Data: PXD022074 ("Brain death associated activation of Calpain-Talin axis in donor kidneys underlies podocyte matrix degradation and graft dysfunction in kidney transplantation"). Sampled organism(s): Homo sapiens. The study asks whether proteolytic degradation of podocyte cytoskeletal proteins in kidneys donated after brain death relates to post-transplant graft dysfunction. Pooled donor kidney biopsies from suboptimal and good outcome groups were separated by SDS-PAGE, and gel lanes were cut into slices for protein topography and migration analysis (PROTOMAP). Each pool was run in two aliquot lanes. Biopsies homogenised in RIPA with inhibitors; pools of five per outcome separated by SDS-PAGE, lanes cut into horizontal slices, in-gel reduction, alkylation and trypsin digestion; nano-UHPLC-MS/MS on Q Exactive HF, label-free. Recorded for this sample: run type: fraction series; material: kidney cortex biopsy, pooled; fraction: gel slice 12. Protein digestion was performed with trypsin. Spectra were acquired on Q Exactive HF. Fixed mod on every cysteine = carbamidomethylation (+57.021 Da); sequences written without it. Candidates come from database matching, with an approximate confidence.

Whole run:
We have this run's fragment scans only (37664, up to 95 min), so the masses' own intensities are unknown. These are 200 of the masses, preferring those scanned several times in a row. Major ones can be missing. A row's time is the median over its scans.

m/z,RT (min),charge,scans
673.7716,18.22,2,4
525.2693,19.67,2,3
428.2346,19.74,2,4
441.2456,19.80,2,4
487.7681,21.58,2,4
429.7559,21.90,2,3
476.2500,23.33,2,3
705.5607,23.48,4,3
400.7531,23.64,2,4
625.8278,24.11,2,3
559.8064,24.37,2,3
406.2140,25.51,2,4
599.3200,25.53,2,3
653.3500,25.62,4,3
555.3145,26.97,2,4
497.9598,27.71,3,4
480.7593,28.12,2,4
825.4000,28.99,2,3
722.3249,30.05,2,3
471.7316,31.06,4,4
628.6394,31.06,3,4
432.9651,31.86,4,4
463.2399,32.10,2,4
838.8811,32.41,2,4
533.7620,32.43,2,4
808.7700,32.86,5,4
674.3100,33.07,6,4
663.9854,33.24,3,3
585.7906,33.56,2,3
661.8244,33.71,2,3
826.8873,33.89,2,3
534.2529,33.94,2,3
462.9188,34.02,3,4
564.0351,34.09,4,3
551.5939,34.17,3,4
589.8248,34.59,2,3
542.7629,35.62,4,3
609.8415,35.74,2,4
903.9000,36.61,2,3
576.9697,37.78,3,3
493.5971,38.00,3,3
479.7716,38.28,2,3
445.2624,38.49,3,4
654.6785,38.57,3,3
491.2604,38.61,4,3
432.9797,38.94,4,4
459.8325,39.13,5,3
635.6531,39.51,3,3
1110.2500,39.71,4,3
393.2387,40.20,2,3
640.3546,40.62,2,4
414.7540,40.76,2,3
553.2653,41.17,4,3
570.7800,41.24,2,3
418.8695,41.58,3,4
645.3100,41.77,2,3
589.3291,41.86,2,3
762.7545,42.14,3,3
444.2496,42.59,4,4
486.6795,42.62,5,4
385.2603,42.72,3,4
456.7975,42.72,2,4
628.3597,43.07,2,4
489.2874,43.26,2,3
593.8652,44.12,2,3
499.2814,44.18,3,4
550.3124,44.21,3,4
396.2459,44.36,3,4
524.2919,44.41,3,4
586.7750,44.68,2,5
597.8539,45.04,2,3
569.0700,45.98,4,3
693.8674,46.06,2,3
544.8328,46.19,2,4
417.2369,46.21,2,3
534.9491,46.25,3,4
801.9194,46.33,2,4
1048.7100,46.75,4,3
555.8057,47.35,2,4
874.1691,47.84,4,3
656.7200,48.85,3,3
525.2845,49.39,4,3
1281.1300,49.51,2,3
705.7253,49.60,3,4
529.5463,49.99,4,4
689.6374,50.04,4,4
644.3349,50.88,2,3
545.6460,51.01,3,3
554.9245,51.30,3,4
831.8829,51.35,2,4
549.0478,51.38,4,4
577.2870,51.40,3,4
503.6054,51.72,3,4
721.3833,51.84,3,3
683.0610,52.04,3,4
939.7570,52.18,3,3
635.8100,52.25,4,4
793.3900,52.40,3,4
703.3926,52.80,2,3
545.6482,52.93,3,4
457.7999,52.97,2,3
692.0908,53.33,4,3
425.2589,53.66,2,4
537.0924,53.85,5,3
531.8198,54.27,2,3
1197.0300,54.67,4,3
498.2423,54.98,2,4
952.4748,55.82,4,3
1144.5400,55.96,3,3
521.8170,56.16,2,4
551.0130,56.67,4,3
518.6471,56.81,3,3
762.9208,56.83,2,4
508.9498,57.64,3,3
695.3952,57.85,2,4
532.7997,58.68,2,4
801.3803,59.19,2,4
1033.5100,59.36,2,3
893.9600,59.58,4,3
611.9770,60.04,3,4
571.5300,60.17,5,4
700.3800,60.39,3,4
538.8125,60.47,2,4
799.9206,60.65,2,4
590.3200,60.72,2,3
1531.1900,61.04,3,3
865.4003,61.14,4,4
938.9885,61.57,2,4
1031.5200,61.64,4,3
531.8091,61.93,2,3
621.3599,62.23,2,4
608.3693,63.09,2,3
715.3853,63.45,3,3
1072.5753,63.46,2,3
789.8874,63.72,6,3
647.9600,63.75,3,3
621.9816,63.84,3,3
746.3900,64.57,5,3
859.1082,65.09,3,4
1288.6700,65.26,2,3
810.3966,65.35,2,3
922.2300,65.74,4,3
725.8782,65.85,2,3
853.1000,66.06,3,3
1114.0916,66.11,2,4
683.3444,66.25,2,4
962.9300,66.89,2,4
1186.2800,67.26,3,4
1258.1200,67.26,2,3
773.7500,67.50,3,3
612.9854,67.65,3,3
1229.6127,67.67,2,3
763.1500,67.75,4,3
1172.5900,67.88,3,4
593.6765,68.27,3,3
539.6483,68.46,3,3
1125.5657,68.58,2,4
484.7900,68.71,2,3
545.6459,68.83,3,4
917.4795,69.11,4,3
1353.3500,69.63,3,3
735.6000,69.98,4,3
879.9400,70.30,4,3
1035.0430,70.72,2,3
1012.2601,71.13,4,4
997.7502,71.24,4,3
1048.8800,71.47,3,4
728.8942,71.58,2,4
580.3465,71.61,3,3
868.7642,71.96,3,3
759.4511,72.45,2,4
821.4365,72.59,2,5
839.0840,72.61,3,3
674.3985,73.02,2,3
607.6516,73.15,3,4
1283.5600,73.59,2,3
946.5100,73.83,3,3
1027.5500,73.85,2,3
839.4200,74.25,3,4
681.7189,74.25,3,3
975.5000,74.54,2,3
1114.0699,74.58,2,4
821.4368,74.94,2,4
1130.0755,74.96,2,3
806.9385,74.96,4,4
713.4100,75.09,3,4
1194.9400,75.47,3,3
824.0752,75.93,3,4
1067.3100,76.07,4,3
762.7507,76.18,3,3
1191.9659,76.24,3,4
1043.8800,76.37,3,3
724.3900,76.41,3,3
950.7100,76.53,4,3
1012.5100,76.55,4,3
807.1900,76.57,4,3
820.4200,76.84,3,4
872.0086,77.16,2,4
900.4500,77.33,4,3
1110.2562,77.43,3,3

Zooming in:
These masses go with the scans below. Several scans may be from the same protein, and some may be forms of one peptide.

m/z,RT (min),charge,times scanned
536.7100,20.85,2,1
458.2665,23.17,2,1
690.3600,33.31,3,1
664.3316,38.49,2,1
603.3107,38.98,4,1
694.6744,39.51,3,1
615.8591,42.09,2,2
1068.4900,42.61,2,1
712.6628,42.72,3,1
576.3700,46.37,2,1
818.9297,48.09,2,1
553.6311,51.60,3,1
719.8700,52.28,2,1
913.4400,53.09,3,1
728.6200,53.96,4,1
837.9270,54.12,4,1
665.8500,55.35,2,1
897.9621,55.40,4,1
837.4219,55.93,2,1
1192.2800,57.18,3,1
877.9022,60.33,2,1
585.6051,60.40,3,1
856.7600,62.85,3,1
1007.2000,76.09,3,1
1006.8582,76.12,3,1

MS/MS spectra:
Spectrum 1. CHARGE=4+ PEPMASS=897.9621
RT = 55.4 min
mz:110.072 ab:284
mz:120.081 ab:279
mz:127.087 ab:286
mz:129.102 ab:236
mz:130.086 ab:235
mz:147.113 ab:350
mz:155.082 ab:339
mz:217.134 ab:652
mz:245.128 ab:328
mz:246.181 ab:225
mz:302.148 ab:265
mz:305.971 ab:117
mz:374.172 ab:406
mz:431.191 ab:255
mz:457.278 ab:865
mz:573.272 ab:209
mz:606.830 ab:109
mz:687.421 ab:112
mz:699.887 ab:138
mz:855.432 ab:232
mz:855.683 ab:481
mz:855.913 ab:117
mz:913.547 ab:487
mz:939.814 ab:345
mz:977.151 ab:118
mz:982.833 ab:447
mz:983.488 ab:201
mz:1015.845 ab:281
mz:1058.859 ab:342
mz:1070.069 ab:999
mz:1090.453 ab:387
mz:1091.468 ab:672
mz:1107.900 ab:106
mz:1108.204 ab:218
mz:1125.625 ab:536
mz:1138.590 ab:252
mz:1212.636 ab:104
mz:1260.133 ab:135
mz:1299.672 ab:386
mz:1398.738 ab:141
Annotated peaks:
147.113: y1+ +K
246.181: y2+ +V
687.421: y6+
913.547: y8+ +P(+15.99)I
457.278: y8++
1125.625: y10+ +PD
1212.636: y11+ +S
606.830: y11++
1299.672: y12+ +S
1398.738: y13+ +V
699.887: y13++
1070.069: y21++
1138.590: y22++ +H
1260.133: y24++ +NE
939.814: y27+++ +NAL
982.833: y28+++ +E
1015.845: y29+++ +V
1058.859: y30+++ +E
1107.900: y31+++ +F
855.432: y32++++ +P
129.102: y1-H2O+
130.086: y1-NH3+
127.087: int GP-CO
155.082: int GP
217.134: int PF-CO
245.128: int PF
302.148: int GPF
374.172: int PFE
431.191: int GPFE
110.072: Imm-H
120.081: Imm-F
855.683: y32++++ isotope
Best hit: IGPFEVENALNEHPSVAESAVVSSPDP(+15.99)IRGEVVK
Chance of being right: 0.40
Lower-ranked matches: something unlisted - 0.60
Source protein: Acyl-coenzyme A synthetase ACSM3, mitochondrial (ACSM3, Q53FZ2), if the peptide is right

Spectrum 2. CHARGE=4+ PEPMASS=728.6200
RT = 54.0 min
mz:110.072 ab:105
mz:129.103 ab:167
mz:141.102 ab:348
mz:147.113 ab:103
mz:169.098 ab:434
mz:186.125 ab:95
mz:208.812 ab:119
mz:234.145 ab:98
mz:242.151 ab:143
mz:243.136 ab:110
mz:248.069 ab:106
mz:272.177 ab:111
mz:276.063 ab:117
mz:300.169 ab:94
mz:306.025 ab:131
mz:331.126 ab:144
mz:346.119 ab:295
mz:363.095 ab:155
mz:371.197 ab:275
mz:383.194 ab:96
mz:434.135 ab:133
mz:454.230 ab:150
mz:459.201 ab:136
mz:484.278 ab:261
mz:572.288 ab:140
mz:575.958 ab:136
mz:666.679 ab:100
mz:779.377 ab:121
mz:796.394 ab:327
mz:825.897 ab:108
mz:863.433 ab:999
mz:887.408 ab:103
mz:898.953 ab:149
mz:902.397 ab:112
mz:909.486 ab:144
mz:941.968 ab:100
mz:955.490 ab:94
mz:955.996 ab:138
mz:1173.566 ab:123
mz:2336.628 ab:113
Annotated peaks:
147.113: y1+ +K
234.145: y2+ +S
887.408: y7+
1173.566: y10+ +ASK
863.433: y16++
575.958: y16+++
898.953: y17++ +A
955.490: y18++ +L
346.119: b3+ +ANC
459.201: b4+ +I
572.288: b5+ +I
902.397: b8+ +TND
129.103: y1-H2O+
141.102: int AP-CO
169.098: int AP
242.151: int AVA
331.126: int TND
383.194: int PAVD
454.230: int PAVDA
110.072: Imm-H
955.996: y18++ isotope
Best hit: ANCIITNDVLAPAVDAVASKCENLHSK selected as M+1
Chance of being right: 0.98
Lower-ranked matches: none
Source protein: Acyl-coenzyme A synthetase ACSM3, mitochondrial (ACSM3, Q53FZ2)

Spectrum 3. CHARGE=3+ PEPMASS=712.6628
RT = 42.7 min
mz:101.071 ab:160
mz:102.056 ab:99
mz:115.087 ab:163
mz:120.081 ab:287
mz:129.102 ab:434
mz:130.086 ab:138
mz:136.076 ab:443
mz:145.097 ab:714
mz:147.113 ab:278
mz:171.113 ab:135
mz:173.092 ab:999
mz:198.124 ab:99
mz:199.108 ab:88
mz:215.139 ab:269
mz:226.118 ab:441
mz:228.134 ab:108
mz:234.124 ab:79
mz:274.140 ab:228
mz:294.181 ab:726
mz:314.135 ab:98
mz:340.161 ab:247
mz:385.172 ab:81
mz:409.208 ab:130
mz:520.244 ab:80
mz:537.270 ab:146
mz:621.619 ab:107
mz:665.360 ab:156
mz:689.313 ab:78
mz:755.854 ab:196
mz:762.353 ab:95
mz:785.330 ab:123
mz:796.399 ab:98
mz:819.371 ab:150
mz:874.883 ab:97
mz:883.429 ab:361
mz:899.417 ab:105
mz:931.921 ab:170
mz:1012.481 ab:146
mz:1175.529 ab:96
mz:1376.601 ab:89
Annotated peaks:
147.113: y1+ +K
294.181: y2+ +F
409.208: y3+ +D
537.270: y4+ +Q
665.360: y5+ +K
796.399: y6+ +M
883.429: y7+ +S
1012.481: y8+ +E
1175.529: y9+ +Y
1376.601: y11+ +SN
762.353: y12++ +F
819.371: y13++ +N
931.921: y15++ +PQ
621.619: y15+++
173.092: b2+ +TA
274.140: b3+ +T
129.102: y1-H2O+
130.086: y1-NH3+
520.244: y4-NH3+
874.883: y14-NH3++
145.097: a2+
171.113: int TP-CO
198.124: int PQ-CO
199.108: int TP
226.118: int PQ
340.161: int PQN
101.071: Imm-Q
102.056: Imm-E
120.081: Imm-F
136.076: Imm-Y
Best hit: TATPQNFSNYESMKQDFK
Chance of being right: 0.99
Lower-ranked matches: none
Source protein: Acyl-coenzyme A synthetase ACSM3, mitochondrial (ACSM3, Q53FZ2)

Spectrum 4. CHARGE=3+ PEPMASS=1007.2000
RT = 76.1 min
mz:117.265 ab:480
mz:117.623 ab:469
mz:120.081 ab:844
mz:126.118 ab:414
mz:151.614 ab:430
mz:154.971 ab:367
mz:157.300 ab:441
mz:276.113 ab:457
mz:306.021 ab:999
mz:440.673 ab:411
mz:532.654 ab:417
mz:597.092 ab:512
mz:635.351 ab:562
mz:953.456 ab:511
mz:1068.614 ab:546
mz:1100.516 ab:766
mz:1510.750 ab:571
Annotated peaks:
635.351: y5+
953.456: y8+ +CSA
1100.516: y9+ +F
1510.750: y13+
120.081: Imm-F
Best hit: FEPTSILQTLSKYPITVFCSAPTVYR selected as M+1
Chance of being right: 0.60
Lower-ranked matches: something unlisted - 0.40
Source protein: Acyl-coenzyme A synthetase ACSM3, mitochondrial (ACSM3, Q53FZ2), if the peptide is right

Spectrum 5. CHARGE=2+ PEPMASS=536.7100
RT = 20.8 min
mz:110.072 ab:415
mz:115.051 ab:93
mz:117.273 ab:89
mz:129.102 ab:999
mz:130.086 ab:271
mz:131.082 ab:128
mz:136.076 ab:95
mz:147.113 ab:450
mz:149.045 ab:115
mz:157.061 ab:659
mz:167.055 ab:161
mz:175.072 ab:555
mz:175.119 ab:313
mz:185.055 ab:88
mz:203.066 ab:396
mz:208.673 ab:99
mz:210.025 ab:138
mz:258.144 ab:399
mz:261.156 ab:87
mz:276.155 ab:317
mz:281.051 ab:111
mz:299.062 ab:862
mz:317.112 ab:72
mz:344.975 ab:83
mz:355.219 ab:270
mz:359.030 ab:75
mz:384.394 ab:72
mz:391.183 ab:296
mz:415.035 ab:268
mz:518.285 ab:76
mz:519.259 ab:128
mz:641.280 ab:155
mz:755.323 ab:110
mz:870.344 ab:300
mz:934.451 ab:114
Annotated peaks:
147.113: y1+ +K
276.155: y2+ +E
391.183: y3+ +D
641.280: y5+ +SY
755.323: y6+ +N
870.344: y7+ +D
203.066: b2+ +SD
129.102: y1-H2O+
130.086: y1-NH3+
258.144: y2-H2O+
185.055: b2-H2O+
175.072: a2+
317.112: int DNS
136.076: Imm-Y
Best hit: SDDNSYDEK
Chance of being right: 0.90
Lower-ranked matches: none
Source protein: Serine--tRNA ligase, cytoplasmic (SARS1, P49591)

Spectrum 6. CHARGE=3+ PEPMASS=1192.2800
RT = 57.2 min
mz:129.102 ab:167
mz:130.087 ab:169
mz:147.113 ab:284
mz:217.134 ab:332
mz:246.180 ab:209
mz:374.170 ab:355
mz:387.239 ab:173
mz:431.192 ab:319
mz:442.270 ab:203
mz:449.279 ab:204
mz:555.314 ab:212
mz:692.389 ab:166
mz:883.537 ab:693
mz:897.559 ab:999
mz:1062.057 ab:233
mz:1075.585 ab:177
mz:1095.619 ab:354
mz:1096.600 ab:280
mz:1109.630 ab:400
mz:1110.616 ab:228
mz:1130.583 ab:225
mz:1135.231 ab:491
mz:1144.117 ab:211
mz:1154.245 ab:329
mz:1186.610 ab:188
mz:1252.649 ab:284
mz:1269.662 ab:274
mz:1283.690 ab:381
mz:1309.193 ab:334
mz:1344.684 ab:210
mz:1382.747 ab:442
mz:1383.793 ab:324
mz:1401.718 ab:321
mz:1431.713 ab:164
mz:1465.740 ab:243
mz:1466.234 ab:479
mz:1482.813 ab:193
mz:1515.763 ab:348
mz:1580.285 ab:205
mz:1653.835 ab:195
Annotated peaks:
147.113: y1+ +K
246.180: y2+ +V
897.559: y8+
449.279: y8++
1109.630: y10+ +PD
555.314: y10++
1283.690: y12+ +SS
1382.747: y13+ +V
1062.057: y21++
1130.583: y22++ +H
1252.649: y24++ +N(+0.98)E
1309.193: y25++ +L
1344.684: y26++ +A
1401.718: y27++ +N
1466.234: y28++ +E
1515.763: y29++ +V
1580.285: y30++ +E
1653.835: y31++ +F
1135.231: y32+++ +P
1154.245: y33+++ +G
129.102: y1-H2O+
130.087: y1-NH3+
1186.610: y23-NH3++
374.170: int PFE
431.192: int GPFE
Best hit: IGPFEVENALN(+0.98)EHPSVAESAVVSSPDPIRGEVVK selected as M+1
Chance of being right: 0.90
Lower-ranked matches: none
Source protein: Acyl-coenzyme A synthetase ACSM3, mitochondrial (ACSM3, Q53FZ2)

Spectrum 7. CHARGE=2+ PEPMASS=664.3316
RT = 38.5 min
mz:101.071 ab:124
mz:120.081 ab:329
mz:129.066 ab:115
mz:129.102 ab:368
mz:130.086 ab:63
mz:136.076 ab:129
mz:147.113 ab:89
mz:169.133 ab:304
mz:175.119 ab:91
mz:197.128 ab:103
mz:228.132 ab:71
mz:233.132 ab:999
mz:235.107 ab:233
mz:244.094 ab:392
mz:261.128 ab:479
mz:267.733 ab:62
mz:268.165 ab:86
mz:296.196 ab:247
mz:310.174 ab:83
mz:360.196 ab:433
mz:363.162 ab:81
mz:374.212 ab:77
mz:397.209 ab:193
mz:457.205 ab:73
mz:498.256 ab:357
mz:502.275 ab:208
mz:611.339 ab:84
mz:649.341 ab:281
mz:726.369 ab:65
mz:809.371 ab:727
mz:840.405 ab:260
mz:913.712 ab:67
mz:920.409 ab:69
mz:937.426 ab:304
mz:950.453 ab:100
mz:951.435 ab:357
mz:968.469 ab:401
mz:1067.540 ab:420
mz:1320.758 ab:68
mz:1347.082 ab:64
Annotated peaks:
147.113: y1+ +K
310.174: y2+ +Y
397.209: y3+ +S
498.256: y4+ +T
611.339: y5+ +I
726.369: y6+ +D
840.405: y7+ +N
968.469: y8+ +Q
1067.540: y9+ +V
261.128: b2+ +M(+15.99)L
360.196: b3+ +V
129.102: y1-H2O+
130.086: y1-NH3+
950.453: y8-H2O+
951.435: y8-NH3+
197.128: b2-CH4SO+
296.196: b3-CH4SO+
233.132: a2+
228.132: int VQ
457.205: int VQND
101.071: Imm-Q
136.076: Imm-Y
Best hit: M(+15.99)LVQNDITSYK
Chance of being right: 0.99
Lower-ranked matches: none
Source protein: Acyl-coenzyme A synthetase ACSM3, mitochondrial (ACSM3, Q53FZ2)
Another precursor seems to contribute: GADFQCFQQAR, 2+, precursor 664.30. Ions: b2+ 129.066, y1+ 175.119, b3+ 244.094, y4+ 502.275, y5+ 649.341, y6+ 809.371, y7+ 937.426

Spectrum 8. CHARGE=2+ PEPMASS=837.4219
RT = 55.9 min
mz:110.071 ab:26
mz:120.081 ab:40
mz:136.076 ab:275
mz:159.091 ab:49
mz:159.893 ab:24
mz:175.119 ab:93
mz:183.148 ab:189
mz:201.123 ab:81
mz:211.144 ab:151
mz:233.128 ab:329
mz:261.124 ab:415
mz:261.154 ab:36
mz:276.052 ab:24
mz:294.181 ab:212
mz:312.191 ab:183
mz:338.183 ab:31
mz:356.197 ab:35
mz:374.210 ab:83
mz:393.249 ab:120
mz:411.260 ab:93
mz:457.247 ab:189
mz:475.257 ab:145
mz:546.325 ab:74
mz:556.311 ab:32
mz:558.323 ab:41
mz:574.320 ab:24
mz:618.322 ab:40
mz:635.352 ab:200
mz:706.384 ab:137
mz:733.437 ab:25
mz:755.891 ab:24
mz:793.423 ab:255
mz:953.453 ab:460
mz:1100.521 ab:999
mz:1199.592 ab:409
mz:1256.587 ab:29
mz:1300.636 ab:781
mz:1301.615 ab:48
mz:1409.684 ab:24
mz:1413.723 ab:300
Annotated peaks:
175.119: y1+ +R
338.183: y2+ +Y
635.352: y5+ +PTV
706.384: y6+ +A
793.423: y7+ +S
953.453: y8+ +C
1100.521: y9+ +F
1199.592: y10+ +V
1300.636: y11+ +T
1413.723: y12+ +I
755.891: y13++ +P
261.124: b2+ +YP
374.210: b3+ +I
475.257: b4+ +T
574.320: b5+ +V
618.322: y5-NH3+
356.197: b3-H2O+
457.247: b4-H2O+
556.311: b5-H2O+
233.128: a2+
183.148: int PI-CO
201.123: int TV
211.144: int PI
294.181: int PIT-H2O
312.191: int PIT
411.260: int PITV
120.081: Imm-F
136.076: Imm-Y
Best hit: YPITVFCSAPTVYR
Chance of being right: 0.99
Lower-ranked matches: none
Source protein: Acyl-coenzyme A synthetase ACSM3, mitochondrial (ACSM3, Q53FZ2)

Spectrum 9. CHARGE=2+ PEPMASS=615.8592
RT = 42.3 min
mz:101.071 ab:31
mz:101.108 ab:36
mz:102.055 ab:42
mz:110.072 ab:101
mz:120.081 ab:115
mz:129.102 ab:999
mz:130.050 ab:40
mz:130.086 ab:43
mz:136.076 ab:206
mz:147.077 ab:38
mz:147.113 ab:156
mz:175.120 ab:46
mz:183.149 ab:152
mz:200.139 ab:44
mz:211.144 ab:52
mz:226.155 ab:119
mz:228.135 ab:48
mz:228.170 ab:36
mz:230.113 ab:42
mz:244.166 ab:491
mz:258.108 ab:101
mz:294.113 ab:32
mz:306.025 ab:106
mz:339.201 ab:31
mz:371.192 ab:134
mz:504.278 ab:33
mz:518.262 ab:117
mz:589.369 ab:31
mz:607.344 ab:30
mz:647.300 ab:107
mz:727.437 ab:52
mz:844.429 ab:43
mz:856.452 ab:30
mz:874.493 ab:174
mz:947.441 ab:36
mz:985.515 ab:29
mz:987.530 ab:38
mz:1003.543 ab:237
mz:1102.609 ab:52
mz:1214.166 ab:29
Annotated peaks:
147.113: y1+ +K
244.166: y2+ +P
727.437: y6+
874.493: y7+ +F
1003.543: y8+ +E
1102.609: y9+ +V
228.170: b2+ +KV
504.278: b4+ +EF
129.102: y1-H2O+
130.086: y1-NH3+
226.155: y2-H2O+
211.144: b2-NH3+
339.201: b3-H2O+
856.452: b7-H2O+
101.108: a1+
607.344: prec-NH3++
371.192: int IQE
518.262: int EFIQ
101.071: Imm-Q
102.055: Imm-E
120.081: Imm-F
Best hit: KVEFIQELPK
Chance of being right: 0.99
Lower-ranked matches: none
Source protein: Acyl-coenzyme A synthetase ACSM3, mitochondrial (ACSM3, Q53FZ2)

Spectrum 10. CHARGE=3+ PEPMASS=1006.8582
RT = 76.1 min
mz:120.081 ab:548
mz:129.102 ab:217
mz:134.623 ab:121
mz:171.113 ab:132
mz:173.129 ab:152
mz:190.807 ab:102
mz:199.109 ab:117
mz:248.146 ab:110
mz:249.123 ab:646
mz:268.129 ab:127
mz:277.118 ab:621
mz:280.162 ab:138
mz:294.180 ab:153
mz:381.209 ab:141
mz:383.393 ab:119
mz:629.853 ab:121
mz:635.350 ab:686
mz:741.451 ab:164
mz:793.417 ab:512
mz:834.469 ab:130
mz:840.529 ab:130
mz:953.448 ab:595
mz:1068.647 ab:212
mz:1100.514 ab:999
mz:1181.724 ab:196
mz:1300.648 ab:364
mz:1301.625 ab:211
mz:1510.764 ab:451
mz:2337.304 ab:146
Relative to scan 8, this peptide measures about 1344.72 Da heavier. Recurring here: scan 8's y5+, y7+, y8+ and y9+.
Annotated peaks:
635.350: y5+
793.417: y7+ +SA
953.448: y8+ +C
1100.514: y9+ +F
1510.764: y13+
277.118: b2+ +FE
249.123: a2+
171.113: int PT-CO
199.109: int PT
120.081: Imm-F
Best hit: FEPTSILQTLSKYPITVFCSAPTVYR
Chance of being right: 0.90
Lower-ranked matches: none
Source protein: Acyl-coenzyme A synthetase ACSM3, mitochondrial (ACSM3, Q53FZ2)

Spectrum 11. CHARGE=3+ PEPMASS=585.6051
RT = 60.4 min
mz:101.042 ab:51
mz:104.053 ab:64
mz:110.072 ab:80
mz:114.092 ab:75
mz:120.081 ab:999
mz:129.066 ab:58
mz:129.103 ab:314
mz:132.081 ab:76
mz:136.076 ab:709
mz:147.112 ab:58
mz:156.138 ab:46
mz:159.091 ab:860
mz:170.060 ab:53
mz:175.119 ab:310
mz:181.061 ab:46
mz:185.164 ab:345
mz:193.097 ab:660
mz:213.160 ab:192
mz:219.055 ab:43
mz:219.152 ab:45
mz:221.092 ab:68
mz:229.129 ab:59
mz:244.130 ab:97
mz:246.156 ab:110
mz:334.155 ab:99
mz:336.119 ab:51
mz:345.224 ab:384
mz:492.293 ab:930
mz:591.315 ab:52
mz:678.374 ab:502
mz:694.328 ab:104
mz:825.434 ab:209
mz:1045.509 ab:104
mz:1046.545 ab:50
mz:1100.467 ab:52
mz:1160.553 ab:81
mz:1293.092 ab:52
Annotated peaks:
175.119: y1+ +R
246.156: y2+ +A
345.224: y3+ +V
492.293: y4+ +F
678.374: y5+ +W
825.434: y6+ +F
1160.553: y9+ +DGY
221.092: b2+ +GY
229.129: y2-NH3+
193.097: a2+
244.130: int DK
334.155: int FW
336.119: int DGY
104.053: Imm-M
120.081: Imm-F
136.076: Imm-Y
159.091: Imm-W
Best hit: GYMDKDGYFWFVAR
Chance of being right: 0.99
Lower-ranked matches: none
Source protein: Acyl-coenzyme A synthetase ACSM3, mitochondrial (ACSM3, Q53FZ2)

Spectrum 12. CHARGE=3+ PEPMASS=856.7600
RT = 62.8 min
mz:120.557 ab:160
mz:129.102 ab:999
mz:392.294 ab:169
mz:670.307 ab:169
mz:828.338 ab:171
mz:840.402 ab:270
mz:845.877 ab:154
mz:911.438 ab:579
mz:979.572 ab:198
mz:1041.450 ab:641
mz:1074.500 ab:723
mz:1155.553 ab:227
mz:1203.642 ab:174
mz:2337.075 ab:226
Annotated peaks:
840.402: y7+
911.438: y8+ +A
1074.500: y9+ +Y
Best hit: DEWLRPEDLPIKYAGLSTCFR selected as M+2
Chance of being right: 0.90
Lower-ranked matches: none
Source protein: Serine--tRNA ligase, cytoplasmic (SARS1, P49591)

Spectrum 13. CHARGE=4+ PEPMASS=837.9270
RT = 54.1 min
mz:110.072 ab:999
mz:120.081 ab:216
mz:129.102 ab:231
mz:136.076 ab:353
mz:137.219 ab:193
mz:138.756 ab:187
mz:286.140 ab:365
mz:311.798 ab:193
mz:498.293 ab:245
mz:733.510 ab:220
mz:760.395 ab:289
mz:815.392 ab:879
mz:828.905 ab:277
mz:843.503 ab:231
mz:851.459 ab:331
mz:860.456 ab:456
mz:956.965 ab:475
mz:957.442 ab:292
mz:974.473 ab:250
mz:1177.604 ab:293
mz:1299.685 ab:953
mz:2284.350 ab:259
Annotated peaks:
760.395: y6+
974.473: y8+ +DV
815.392: y14++
956.965: y17++ +PSV
1299.685: b11+
860.456: b15++
851.459: b15-H2O++
110.072: Imm-H
120.081: Imm-F
Best hit: FENLREIGNLLHPSVPISNDEDVDNKVER
Chance of being right: 0.60
Lower-ranked matches: something unlisted - 0.40
Source protein: Serine--tRNA ligase, cytoplasmic (SARS1, P49591), if the peptide is right

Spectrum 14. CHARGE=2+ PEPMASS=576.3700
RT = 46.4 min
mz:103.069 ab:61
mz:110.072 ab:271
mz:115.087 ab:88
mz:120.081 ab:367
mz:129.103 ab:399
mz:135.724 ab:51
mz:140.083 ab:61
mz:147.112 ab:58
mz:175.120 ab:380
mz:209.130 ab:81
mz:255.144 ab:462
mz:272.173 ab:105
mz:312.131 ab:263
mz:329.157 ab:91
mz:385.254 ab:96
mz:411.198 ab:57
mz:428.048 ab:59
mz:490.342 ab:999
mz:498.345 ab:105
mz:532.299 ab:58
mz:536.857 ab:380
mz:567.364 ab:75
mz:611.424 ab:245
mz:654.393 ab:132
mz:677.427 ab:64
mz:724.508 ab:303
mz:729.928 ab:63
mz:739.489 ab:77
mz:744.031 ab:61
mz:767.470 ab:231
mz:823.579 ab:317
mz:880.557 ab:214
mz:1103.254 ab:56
Annotated peaks:
175.120: y1+ +R
272.173: y2+ +P
385.254: y3+ +L
498.345: y4+ +I
611.424: y5+ +L
724.508: y6+ +I
823.579: y7+ +V
490.342: y8++ +R
329.157: b3+ +GDR
654.393: b6+ +VIL
767.470: b7+ +I
880.557: b8+ +L
255.144: y2-NH3+
312.131: b3-NH3+
411.198: b4-NH3+
567.364: prec-H2O++
Best hit: GDRVILILPR
Chance of being right: 0.90
Lower-ranked matches: none
Source protein: Acyl-coenzyme A synthetase ACSM3, mitochondrial (ACSM3, Q53FZ2)

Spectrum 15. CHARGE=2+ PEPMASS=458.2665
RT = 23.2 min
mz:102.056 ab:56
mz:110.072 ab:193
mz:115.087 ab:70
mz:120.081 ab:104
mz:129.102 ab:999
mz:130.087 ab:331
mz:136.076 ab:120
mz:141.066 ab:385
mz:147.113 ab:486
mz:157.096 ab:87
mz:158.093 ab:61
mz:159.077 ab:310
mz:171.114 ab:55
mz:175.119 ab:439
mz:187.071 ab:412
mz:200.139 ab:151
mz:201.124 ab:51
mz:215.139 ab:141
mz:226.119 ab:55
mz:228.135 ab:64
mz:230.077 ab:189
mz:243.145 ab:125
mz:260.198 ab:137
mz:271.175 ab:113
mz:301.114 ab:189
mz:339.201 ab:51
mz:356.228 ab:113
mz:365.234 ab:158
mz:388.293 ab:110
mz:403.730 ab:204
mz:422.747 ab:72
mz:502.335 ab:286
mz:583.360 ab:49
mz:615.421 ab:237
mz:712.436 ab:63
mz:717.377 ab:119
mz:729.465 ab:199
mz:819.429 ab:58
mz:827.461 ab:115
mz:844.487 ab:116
Annotated peaks:
147.113: y1+ +K
260.198: y2+ +L
388.293: y3+ +K
502.335: y4+ +N
615.421: y5+ +L
729.465: y6+ +N
365.234: y6++
844.487: y7+ +D
422.747: y7++
187.071: b2+ +AD
301.114: b3+ +N
129.102: y1-H2O+
130.087: y1-NH3+
712.436: y6-NH3+
827.461: y7-NH3+
159.077: a2+
200.139: int NL-CO
228.135: int NL
230.077: int DN
243.145: int NK
356.228: int LNK
Best hit: ADNLNKLK
Chance of being right: 0.99
Lower-ranked matches: none
Source protein: Serine--tRNA ligase, cytoplasmic (SARS1, P49591)

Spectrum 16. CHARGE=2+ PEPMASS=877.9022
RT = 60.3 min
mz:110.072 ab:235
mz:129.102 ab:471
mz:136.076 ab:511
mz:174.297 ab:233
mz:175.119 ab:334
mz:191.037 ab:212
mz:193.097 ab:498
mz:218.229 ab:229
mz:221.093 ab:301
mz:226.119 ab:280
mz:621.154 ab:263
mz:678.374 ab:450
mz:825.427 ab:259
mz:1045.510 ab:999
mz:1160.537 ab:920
The same neutral mass as scan 11, at another charge and at about the same time. Recurring here: scan 11's b2+, y1+, y5+, y6+ and y9+.
Annotated peaks:
175.119: y1+ +R
678.374: y5+
825.427: y6+ +F
1045.510: y8+ +GY
1160.537: y9+ +D
221.093: b2+ +GY
193.097: a2+
136.076: Imm-Y
Best hit: GYMDKDGYFWFVAR
Chance of being right: 0.90
Lower-ranked matches: none
Source protein: Acyl-coenzyme A synthetase ACSM3, mitochondrial (ACSM3, Q53FZ2)

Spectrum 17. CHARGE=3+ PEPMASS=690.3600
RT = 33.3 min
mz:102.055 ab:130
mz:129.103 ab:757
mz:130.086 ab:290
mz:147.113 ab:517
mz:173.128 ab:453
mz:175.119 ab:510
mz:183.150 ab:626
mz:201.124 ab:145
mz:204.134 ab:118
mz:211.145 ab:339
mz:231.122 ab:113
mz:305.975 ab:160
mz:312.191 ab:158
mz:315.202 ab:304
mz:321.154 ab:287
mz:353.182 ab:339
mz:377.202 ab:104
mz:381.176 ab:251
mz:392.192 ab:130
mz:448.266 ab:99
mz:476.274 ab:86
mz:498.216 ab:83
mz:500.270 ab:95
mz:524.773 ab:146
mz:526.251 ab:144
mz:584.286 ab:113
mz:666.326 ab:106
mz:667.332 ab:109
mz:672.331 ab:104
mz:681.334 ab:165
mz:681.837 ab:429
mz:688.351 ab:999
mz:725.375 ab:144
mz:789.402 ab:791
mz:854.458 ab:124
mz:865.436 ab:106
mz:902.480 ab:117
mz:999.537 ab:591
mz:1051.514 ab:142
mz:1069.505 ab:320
Annotated peaks:
147.113: y1+ +K
377.202: y3+ +TE
476.274: y4+ +V
688.351: y6+ +PD
789.402: y7+ +T
902.480: y8+ +I
999.537: y9+ +P
500.270: y9++
672.331: y13++
201.124: b2+ +SL
725.375: b6+
1069.505: b10+
129.103: y1-H2O+
130.086: y1-NH3+
312.191: b3-NH3+
448.266: b4-H2O+
865.436: b8-H2O+
1051.514: b10-H2O+
526.251: b10-H2O++
681.837: b13-H2O++
173.128: a2+
183.150: int PI-CO
211.145: int PI
102.055: Imm-E
Best hit: SLKHCVSAGEPITPDVTEK selected as M+1
Chance of being right: 0.99
Lower-ranked matches: none
Source protein: Acyl-coenzyme A synthetase ACSM3, mitochondrial (ACSM3, Q53FZ2)

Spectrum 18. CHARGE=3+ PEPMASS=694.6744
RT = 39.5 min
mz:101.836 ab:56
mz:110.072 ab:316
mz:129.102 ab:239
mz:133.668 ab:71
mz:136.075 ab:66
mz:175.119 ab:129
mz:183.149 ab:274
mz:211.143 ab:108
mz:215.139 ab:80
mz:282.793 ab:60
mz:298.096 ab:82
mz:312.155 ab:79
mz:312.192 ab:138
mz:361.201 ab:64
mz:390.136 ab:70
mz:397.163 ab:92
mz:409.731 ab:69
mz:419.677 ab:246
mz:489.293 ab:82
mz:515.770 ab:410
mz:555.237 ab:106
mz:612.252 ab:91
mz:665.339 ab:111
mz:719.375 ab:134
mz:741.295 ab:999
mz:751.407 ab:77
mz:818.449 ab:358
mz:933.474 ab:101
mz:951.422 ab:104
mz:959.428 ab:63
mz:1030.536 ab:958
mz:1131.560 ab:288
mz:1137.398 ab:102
Annotated peaks:
175.119: y1+ +R
361.201: y2+ +W
489.293: y3+ +K
719.375: y5+ +TE
818.449: y6+ +V
409.731: y6++
933.474: y7+ +D
1030.536: y8+ +P
515.770: y8++
1131.560: y9+ +T
298.096: b2+ +HC
397.163: b3+ +V
555.237: b5+ +SA
612.252: b6+ +G
741.295: b7+ +E
419.677: b8++ +P
951.422: b9+ +I
183.149: int PI-CO
211.143: int PI
215.139: int IT
312.155: int PDV
312.192: int PIT
110.072: Imm-H
Best hit: HCVSAGEPITPDVTEKWR
Chance of being right: 0.99
Lower-ranked matches: none
Source protein: Acyl-coenzyme A synthetase ACSM3, mitochondrial (ACSM3, Q53FZ2)

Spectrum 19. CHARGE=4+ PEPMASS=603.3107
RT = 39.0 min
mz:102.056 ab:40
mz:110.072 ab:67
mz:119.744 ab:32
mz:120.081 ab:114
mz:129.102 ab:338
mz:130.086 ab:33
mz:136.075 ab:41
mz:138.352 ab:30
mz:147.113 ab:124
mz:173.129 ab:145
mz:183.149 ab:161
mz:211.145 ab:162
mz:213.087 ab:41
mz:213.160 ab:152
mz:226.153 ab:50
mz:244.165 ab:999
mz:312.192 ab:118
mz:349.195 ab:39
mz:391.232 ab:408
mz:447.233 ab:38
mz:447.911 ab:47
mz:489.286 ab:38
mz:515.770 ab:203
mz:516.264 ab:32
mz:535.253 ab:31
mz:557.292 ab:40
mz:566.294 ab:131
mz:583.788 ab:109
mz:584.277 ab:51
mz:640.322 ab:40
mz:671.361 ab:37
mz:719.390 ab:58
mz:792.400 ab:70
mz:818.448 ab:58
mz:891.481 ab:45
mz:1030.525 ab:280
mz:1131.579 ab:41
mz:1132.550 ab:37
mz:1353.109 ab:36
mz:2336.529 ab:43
Relative to scan 18, this peptide measures about 328.21 Da heavier. Recurring here: that scan's y3+, y5+, y6+, y8+, y8++ and y9+. Moved by the same mass, divided by the ion's charge: scan 18's b8++ to 583.788 (b11++ here).
Annotated peaks:
489.286: y3+ +KWR
719.390: y5+ +TE
818.448: y6+ +V
1030.525: y8+ +PD
515.770: y8++
1131.579: y9+ +T
566.294: y9++
671.361: y11++ +PI
447.911: y11+++
535.253: b10++
583.788: b11++ +P
640.322: b12++ +I
557.292: y9-H2O++
312.192: b3-NH3+
173.129: a2+
102.056: Imm-E
110.072: Imm-H
Best hit: SLKHCVSAGEPITPDVTEKWR
Chance of being right: 0.90
Lower-ranked matches: none
Source protein: Acyl-coenzyme A synthetase ACSM3, mitochondrial (ACSM3, Q53FZ2)

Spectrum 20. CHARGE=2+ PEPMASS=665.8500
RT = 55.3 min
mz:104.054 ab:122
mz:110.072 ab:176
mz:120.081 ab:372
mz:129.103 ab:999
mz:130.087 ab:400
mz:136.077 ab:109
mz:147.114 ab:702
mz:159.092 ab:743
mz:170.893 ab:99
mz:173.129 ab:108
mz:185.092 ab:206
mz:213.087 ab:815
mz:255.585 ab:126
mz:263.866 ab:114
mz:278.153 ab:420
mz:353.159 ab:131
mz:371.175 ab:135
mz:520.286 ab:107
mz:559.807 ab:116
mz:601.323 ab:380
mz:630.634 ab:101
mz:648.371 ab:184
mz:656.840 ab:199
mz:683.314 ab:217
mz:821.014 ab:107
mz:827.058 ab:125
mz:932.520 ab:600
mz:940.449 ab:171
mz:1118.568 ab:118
Annotated peaks:
147.114: y1+ +K
278.153: y2+ +M
520.286: y4+ +EL
648.371: y5+ +K
932.520: y8+ +GNL
559.807: y9++ +W
213.087: b2+ +(+26.02)-EG
683.314: b6+
940.449: b8+ +KE
129.103: y1-H2O+
130.087: y1-NH3+
185.092: a2+
371.175: a3+
656.840: prec-H2O++
104.054: Imm-M
159.092: Imm-W
Best hit: (+26.02)-EGWGNLKELMK
Chance of being right: 0.65
Lower-ranked matches: something unlisted - 0.35
Source protein: Acyl-coenzyme A synthetase ACSM3, mitochondrial (ACSM3, Q53FZ2), if the peptide is right

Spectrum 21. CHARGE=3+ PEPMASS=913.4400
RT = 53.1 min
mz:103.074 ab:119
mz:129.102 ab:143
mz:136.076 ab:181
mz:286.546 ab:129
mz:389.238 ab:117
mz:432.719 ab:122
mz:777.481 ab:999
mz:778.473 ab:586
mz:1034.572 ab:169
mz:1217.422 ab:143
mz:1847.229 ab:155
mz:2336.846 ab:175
Annotated peaks:
777.481: y7+
389.238: y7++
1034.572: y9+ +EQ
136.076: Imm-Y
Best hit: SDDNSYDEKYLIATSEQPIAALHR selected as M+2
Chance of being right: 0.30
Lower-ranked matches: SDDN(+0.98)SYDEKYLIATSEQPIAALHR selected as M+1 - 0.25; something unlisted - 0.45
The extra dalton could be deamidation or an isotope peak.
Source protein: Serine--tRNA ligase, cytoplasmic (SARS1, P49591), if the peptide is right

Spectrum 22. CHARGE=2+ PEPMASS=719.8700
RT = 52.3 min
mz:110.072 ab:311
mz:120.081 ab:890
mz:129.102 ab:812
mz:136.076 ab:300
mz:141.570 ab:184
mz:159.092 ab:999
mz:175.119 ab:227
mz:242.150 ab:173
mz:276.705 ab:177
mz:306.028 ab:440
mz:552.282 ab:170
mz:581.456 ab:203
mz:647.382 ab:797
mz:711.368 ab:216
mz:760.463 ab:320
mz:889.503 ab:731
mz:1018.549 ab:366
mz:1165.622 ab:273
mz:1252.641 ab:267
Annotated peaks:
647.382: y6+
760.463: y7+ +L
889.503: y8+ +E
1018.549: y9+ +E
1165.622: y10+ +F
1252.641: y11+ +S
129.102: y1-H2O+
120.081: Imm-F
159.092: Imm-W
Best hit: WSFEELGSLSRK
Chance of being right: 0.99
Lower-ranked matches: none
Source protein: Acyl-coenzyme A synthetase ACSM3, mitochondrial (ACSM3, Q53FZ2)

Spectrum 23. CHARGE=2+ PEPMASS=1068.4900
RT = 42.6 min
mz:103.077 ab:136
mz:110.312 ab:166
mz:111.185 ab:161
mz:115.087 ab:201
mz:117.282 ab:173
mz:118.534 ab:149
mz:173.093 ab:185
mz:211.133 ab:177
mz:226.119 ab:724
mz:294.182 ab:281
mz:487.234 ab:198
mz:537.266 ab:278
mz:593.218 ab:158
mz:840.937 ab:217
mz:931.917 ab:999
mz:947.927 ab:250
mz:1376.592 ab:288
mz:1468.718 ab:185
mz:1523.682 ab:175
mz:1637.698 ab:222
The same neutral mass as scan 3, in a different charge state and at about the same time. Recurring here: scan 3's b2+, y2+, y4+, y11+ and y15++.
Annotated peaks:
294.182: y2+ +FK
537.266: y4+ +QD
1376.592: y11+
1523.682: y12+ +F
1637.698: y13+ +N
931.917: y15++ +PQ
173.093: b2+ +TA
226.119: int PQ
Best hit: TATPQNFSNYESMKQDFK
Chance of being right: 0.90
Lower-ranked matches: none
Source protein: Acyl-coenzyme A synthetase ACSM3, mitochondrial (ACSM3, Q53FZ2)

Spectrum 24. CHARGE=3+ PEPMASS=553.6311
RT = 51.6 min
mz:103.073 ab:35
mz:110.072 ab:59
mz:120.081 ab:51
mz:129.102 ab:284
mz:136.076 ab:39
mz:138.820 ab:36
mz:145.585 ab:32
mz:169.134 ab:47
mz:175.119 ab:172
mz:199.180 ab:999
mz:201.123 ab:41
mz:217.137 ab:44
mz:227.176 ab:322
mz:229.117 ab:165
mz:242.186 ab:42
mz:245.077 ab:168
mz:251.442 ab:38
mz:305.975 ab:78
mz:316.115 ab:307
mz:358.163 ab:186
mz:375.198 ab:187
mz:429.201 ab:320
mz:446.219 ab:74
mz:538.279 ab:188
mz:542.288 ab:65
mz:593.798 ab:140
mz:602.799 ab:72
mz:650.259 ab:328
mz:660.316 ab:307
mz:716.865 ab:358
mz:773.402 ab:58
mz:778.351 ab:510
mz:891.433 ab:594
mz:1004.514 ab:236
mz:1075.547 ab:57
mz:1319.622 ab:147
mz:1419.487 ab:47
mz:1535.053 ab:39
Annotated peaks:
175.119: y1+ +R
375.198: y3+ +AE
650.259: y5+ +CD
778.351: y6+ +K
891.433: y7+ +L
446.219: y7++
1004.514: y8+ +I
1075.547: y9+ +A
538.279: y9++
602.799: y10++ +E
1319.622: y11+ +D
660.316: y11++
716.865: y12++ +I
773.402: y13++ +L
227.176: b2+ +LL
593.798: y10-H2O++
199.180: a2+
201.123: int ID-CO
229.117: int ID
242.186: int LK
245.077: int DE
316.115: int DEA
358.163: int IDE
429.201: int IDEA
Best hit: LLIDEAILKCDAER
Chance of being right: 0.99
Lower-ranked matches: none
Source protein: Serine--tRNA ligase, cytoplasmic (SARS1, P49591)

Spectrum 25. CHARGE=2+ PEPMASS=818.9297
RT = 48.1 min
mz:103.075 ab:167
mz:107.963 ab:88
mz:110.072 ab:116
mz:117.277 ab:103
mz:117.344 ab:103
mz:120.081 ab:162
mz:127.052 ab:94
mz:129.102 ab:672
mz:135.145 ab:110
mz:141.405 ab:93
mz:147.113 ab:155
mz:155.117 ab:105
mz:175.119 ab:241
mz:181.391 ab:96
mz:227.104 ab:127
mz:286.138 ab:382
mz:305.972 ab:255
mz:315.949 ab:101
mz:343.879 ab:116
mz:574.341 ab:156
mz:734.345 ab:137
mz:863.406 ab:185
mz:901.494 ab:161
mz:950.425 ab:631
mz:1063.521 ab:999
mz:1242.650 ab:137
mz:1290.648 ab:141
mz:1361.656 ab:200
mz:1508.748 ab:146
Annotated peaks:
175.119: y1+ +R
863.406: y7+
1063.521: y9+ +LS
1290.648: y11+ +NI
1508.748: y13+ +FA
574.341: b5+
120.081: Imm-F
Best hit: KFANILSEACSLQR
Chance of being right: 0.90
Lower-ranked matches: none
Source protein: Acyl-coenzyme A synthetase ACSM3, mitochondrial (ACSM3, Q53FZ2)

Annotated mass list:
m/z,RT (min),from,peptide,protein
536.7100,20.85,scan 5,SDDNSYDEK,SARS1
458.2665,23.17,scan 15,ADNLNKLK,SARS1
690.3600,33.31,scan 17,SLKHCVSAGEPITPDVTEK selected as M+1,ACSM3
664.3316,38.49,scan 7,M(+15.99)LVQNDITSYK,ACSM3
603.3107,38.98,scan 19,SLKHCVSAGEPITPDVTEKWR,ACSM3
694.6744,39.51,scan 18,HCVSAGEPITPDVTEKWR,ACSM3
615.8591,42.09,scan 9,KVEFIQELPK,ACSM3
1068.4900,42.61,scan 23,TATPQNFSNYESMKQDFK,ACSM3
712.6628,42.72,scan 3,TATPQNFSNYESMKQDFK,ACSM3
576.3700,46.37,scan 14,GDRVILILPR,ACSM3
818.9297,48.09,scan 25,KFANILSEACSLQR,ACSM3
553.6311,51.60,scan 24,LLIDEAILKCDAER,SARS1
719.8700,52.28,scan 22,WSFEELGSLSRK,ACSM3
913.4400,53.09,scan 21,SDDNSYDEKYLIATSEQPIAALHR selected as M+2 (only a guess),"SARS1, if the peptide is right"
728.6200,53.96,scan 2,ANCIITNDVLAPAVDAVASKCENLHSK selected as M+1,ACSM3
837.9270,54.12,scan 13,FENLREIGNLLHPSVPISNDEDVDNKVER (uncertain),"SARS1, if the peptide is right"
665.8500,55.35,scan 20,(+26.02)-EGWGNLKELMK (uncertain),"ACSM3, if the peptide is right"
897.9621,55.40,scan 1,IGPFEVENALNEHPSVAESAVVSSPDP(+15.99)IRGEVVK (only a guess),"ACSM3, if the peptide is right"
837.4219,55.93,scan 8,YPITVFCSAPTVYR,ACSM3
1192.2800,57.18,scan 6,IGPFEVENALN(+0.98)EHPSVAESAVVSSPDPIRGEVVK selected as M+1,ACSM3
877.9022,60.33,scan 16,GYMDKDGYFWFVAR,ACSM3
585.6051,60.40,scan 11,GYMDKDGYFWFVAR,ACSM3
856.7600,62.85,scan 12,DEWLRPEDLPIKYAGLSTCFR selected as M+2,SARS1
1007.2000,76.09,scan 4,FEPTSILQTLSKYPITVFCSAPTVYR selected as M+1 (uncertain),"ACSM3, if the peptide is right"
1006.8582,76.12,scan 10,FEPTSILQTLSKYPITVFCSAPTVYR,ACSM3

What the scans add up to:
- Scans 2, 3, 6, 7, 8, 9, 10, 11, 14, 16, 17, 18, 19, 22, 23 and 25: 14 peptides of Acyl-coenzyme A synthetase ACSM3, mitochondrial (ACSM3, Q53FZ2). These scans cover residues 34-51, 95-129, 168-194, 306-342, 345-365, 463-476, 488-521 and 558-567 of its 586 residues. Scans 1, 4 and 20 may belong here too.
- Scans 5, 12, 15 and 24: 4 peptides of Serine--tRNA ligase, cytoplasmic (SARS1, P49591). These scans cover residues 50-57, 108-121, 258-266 and 282-302 of its 514 residues. Scans 13 and 21 may belong here too.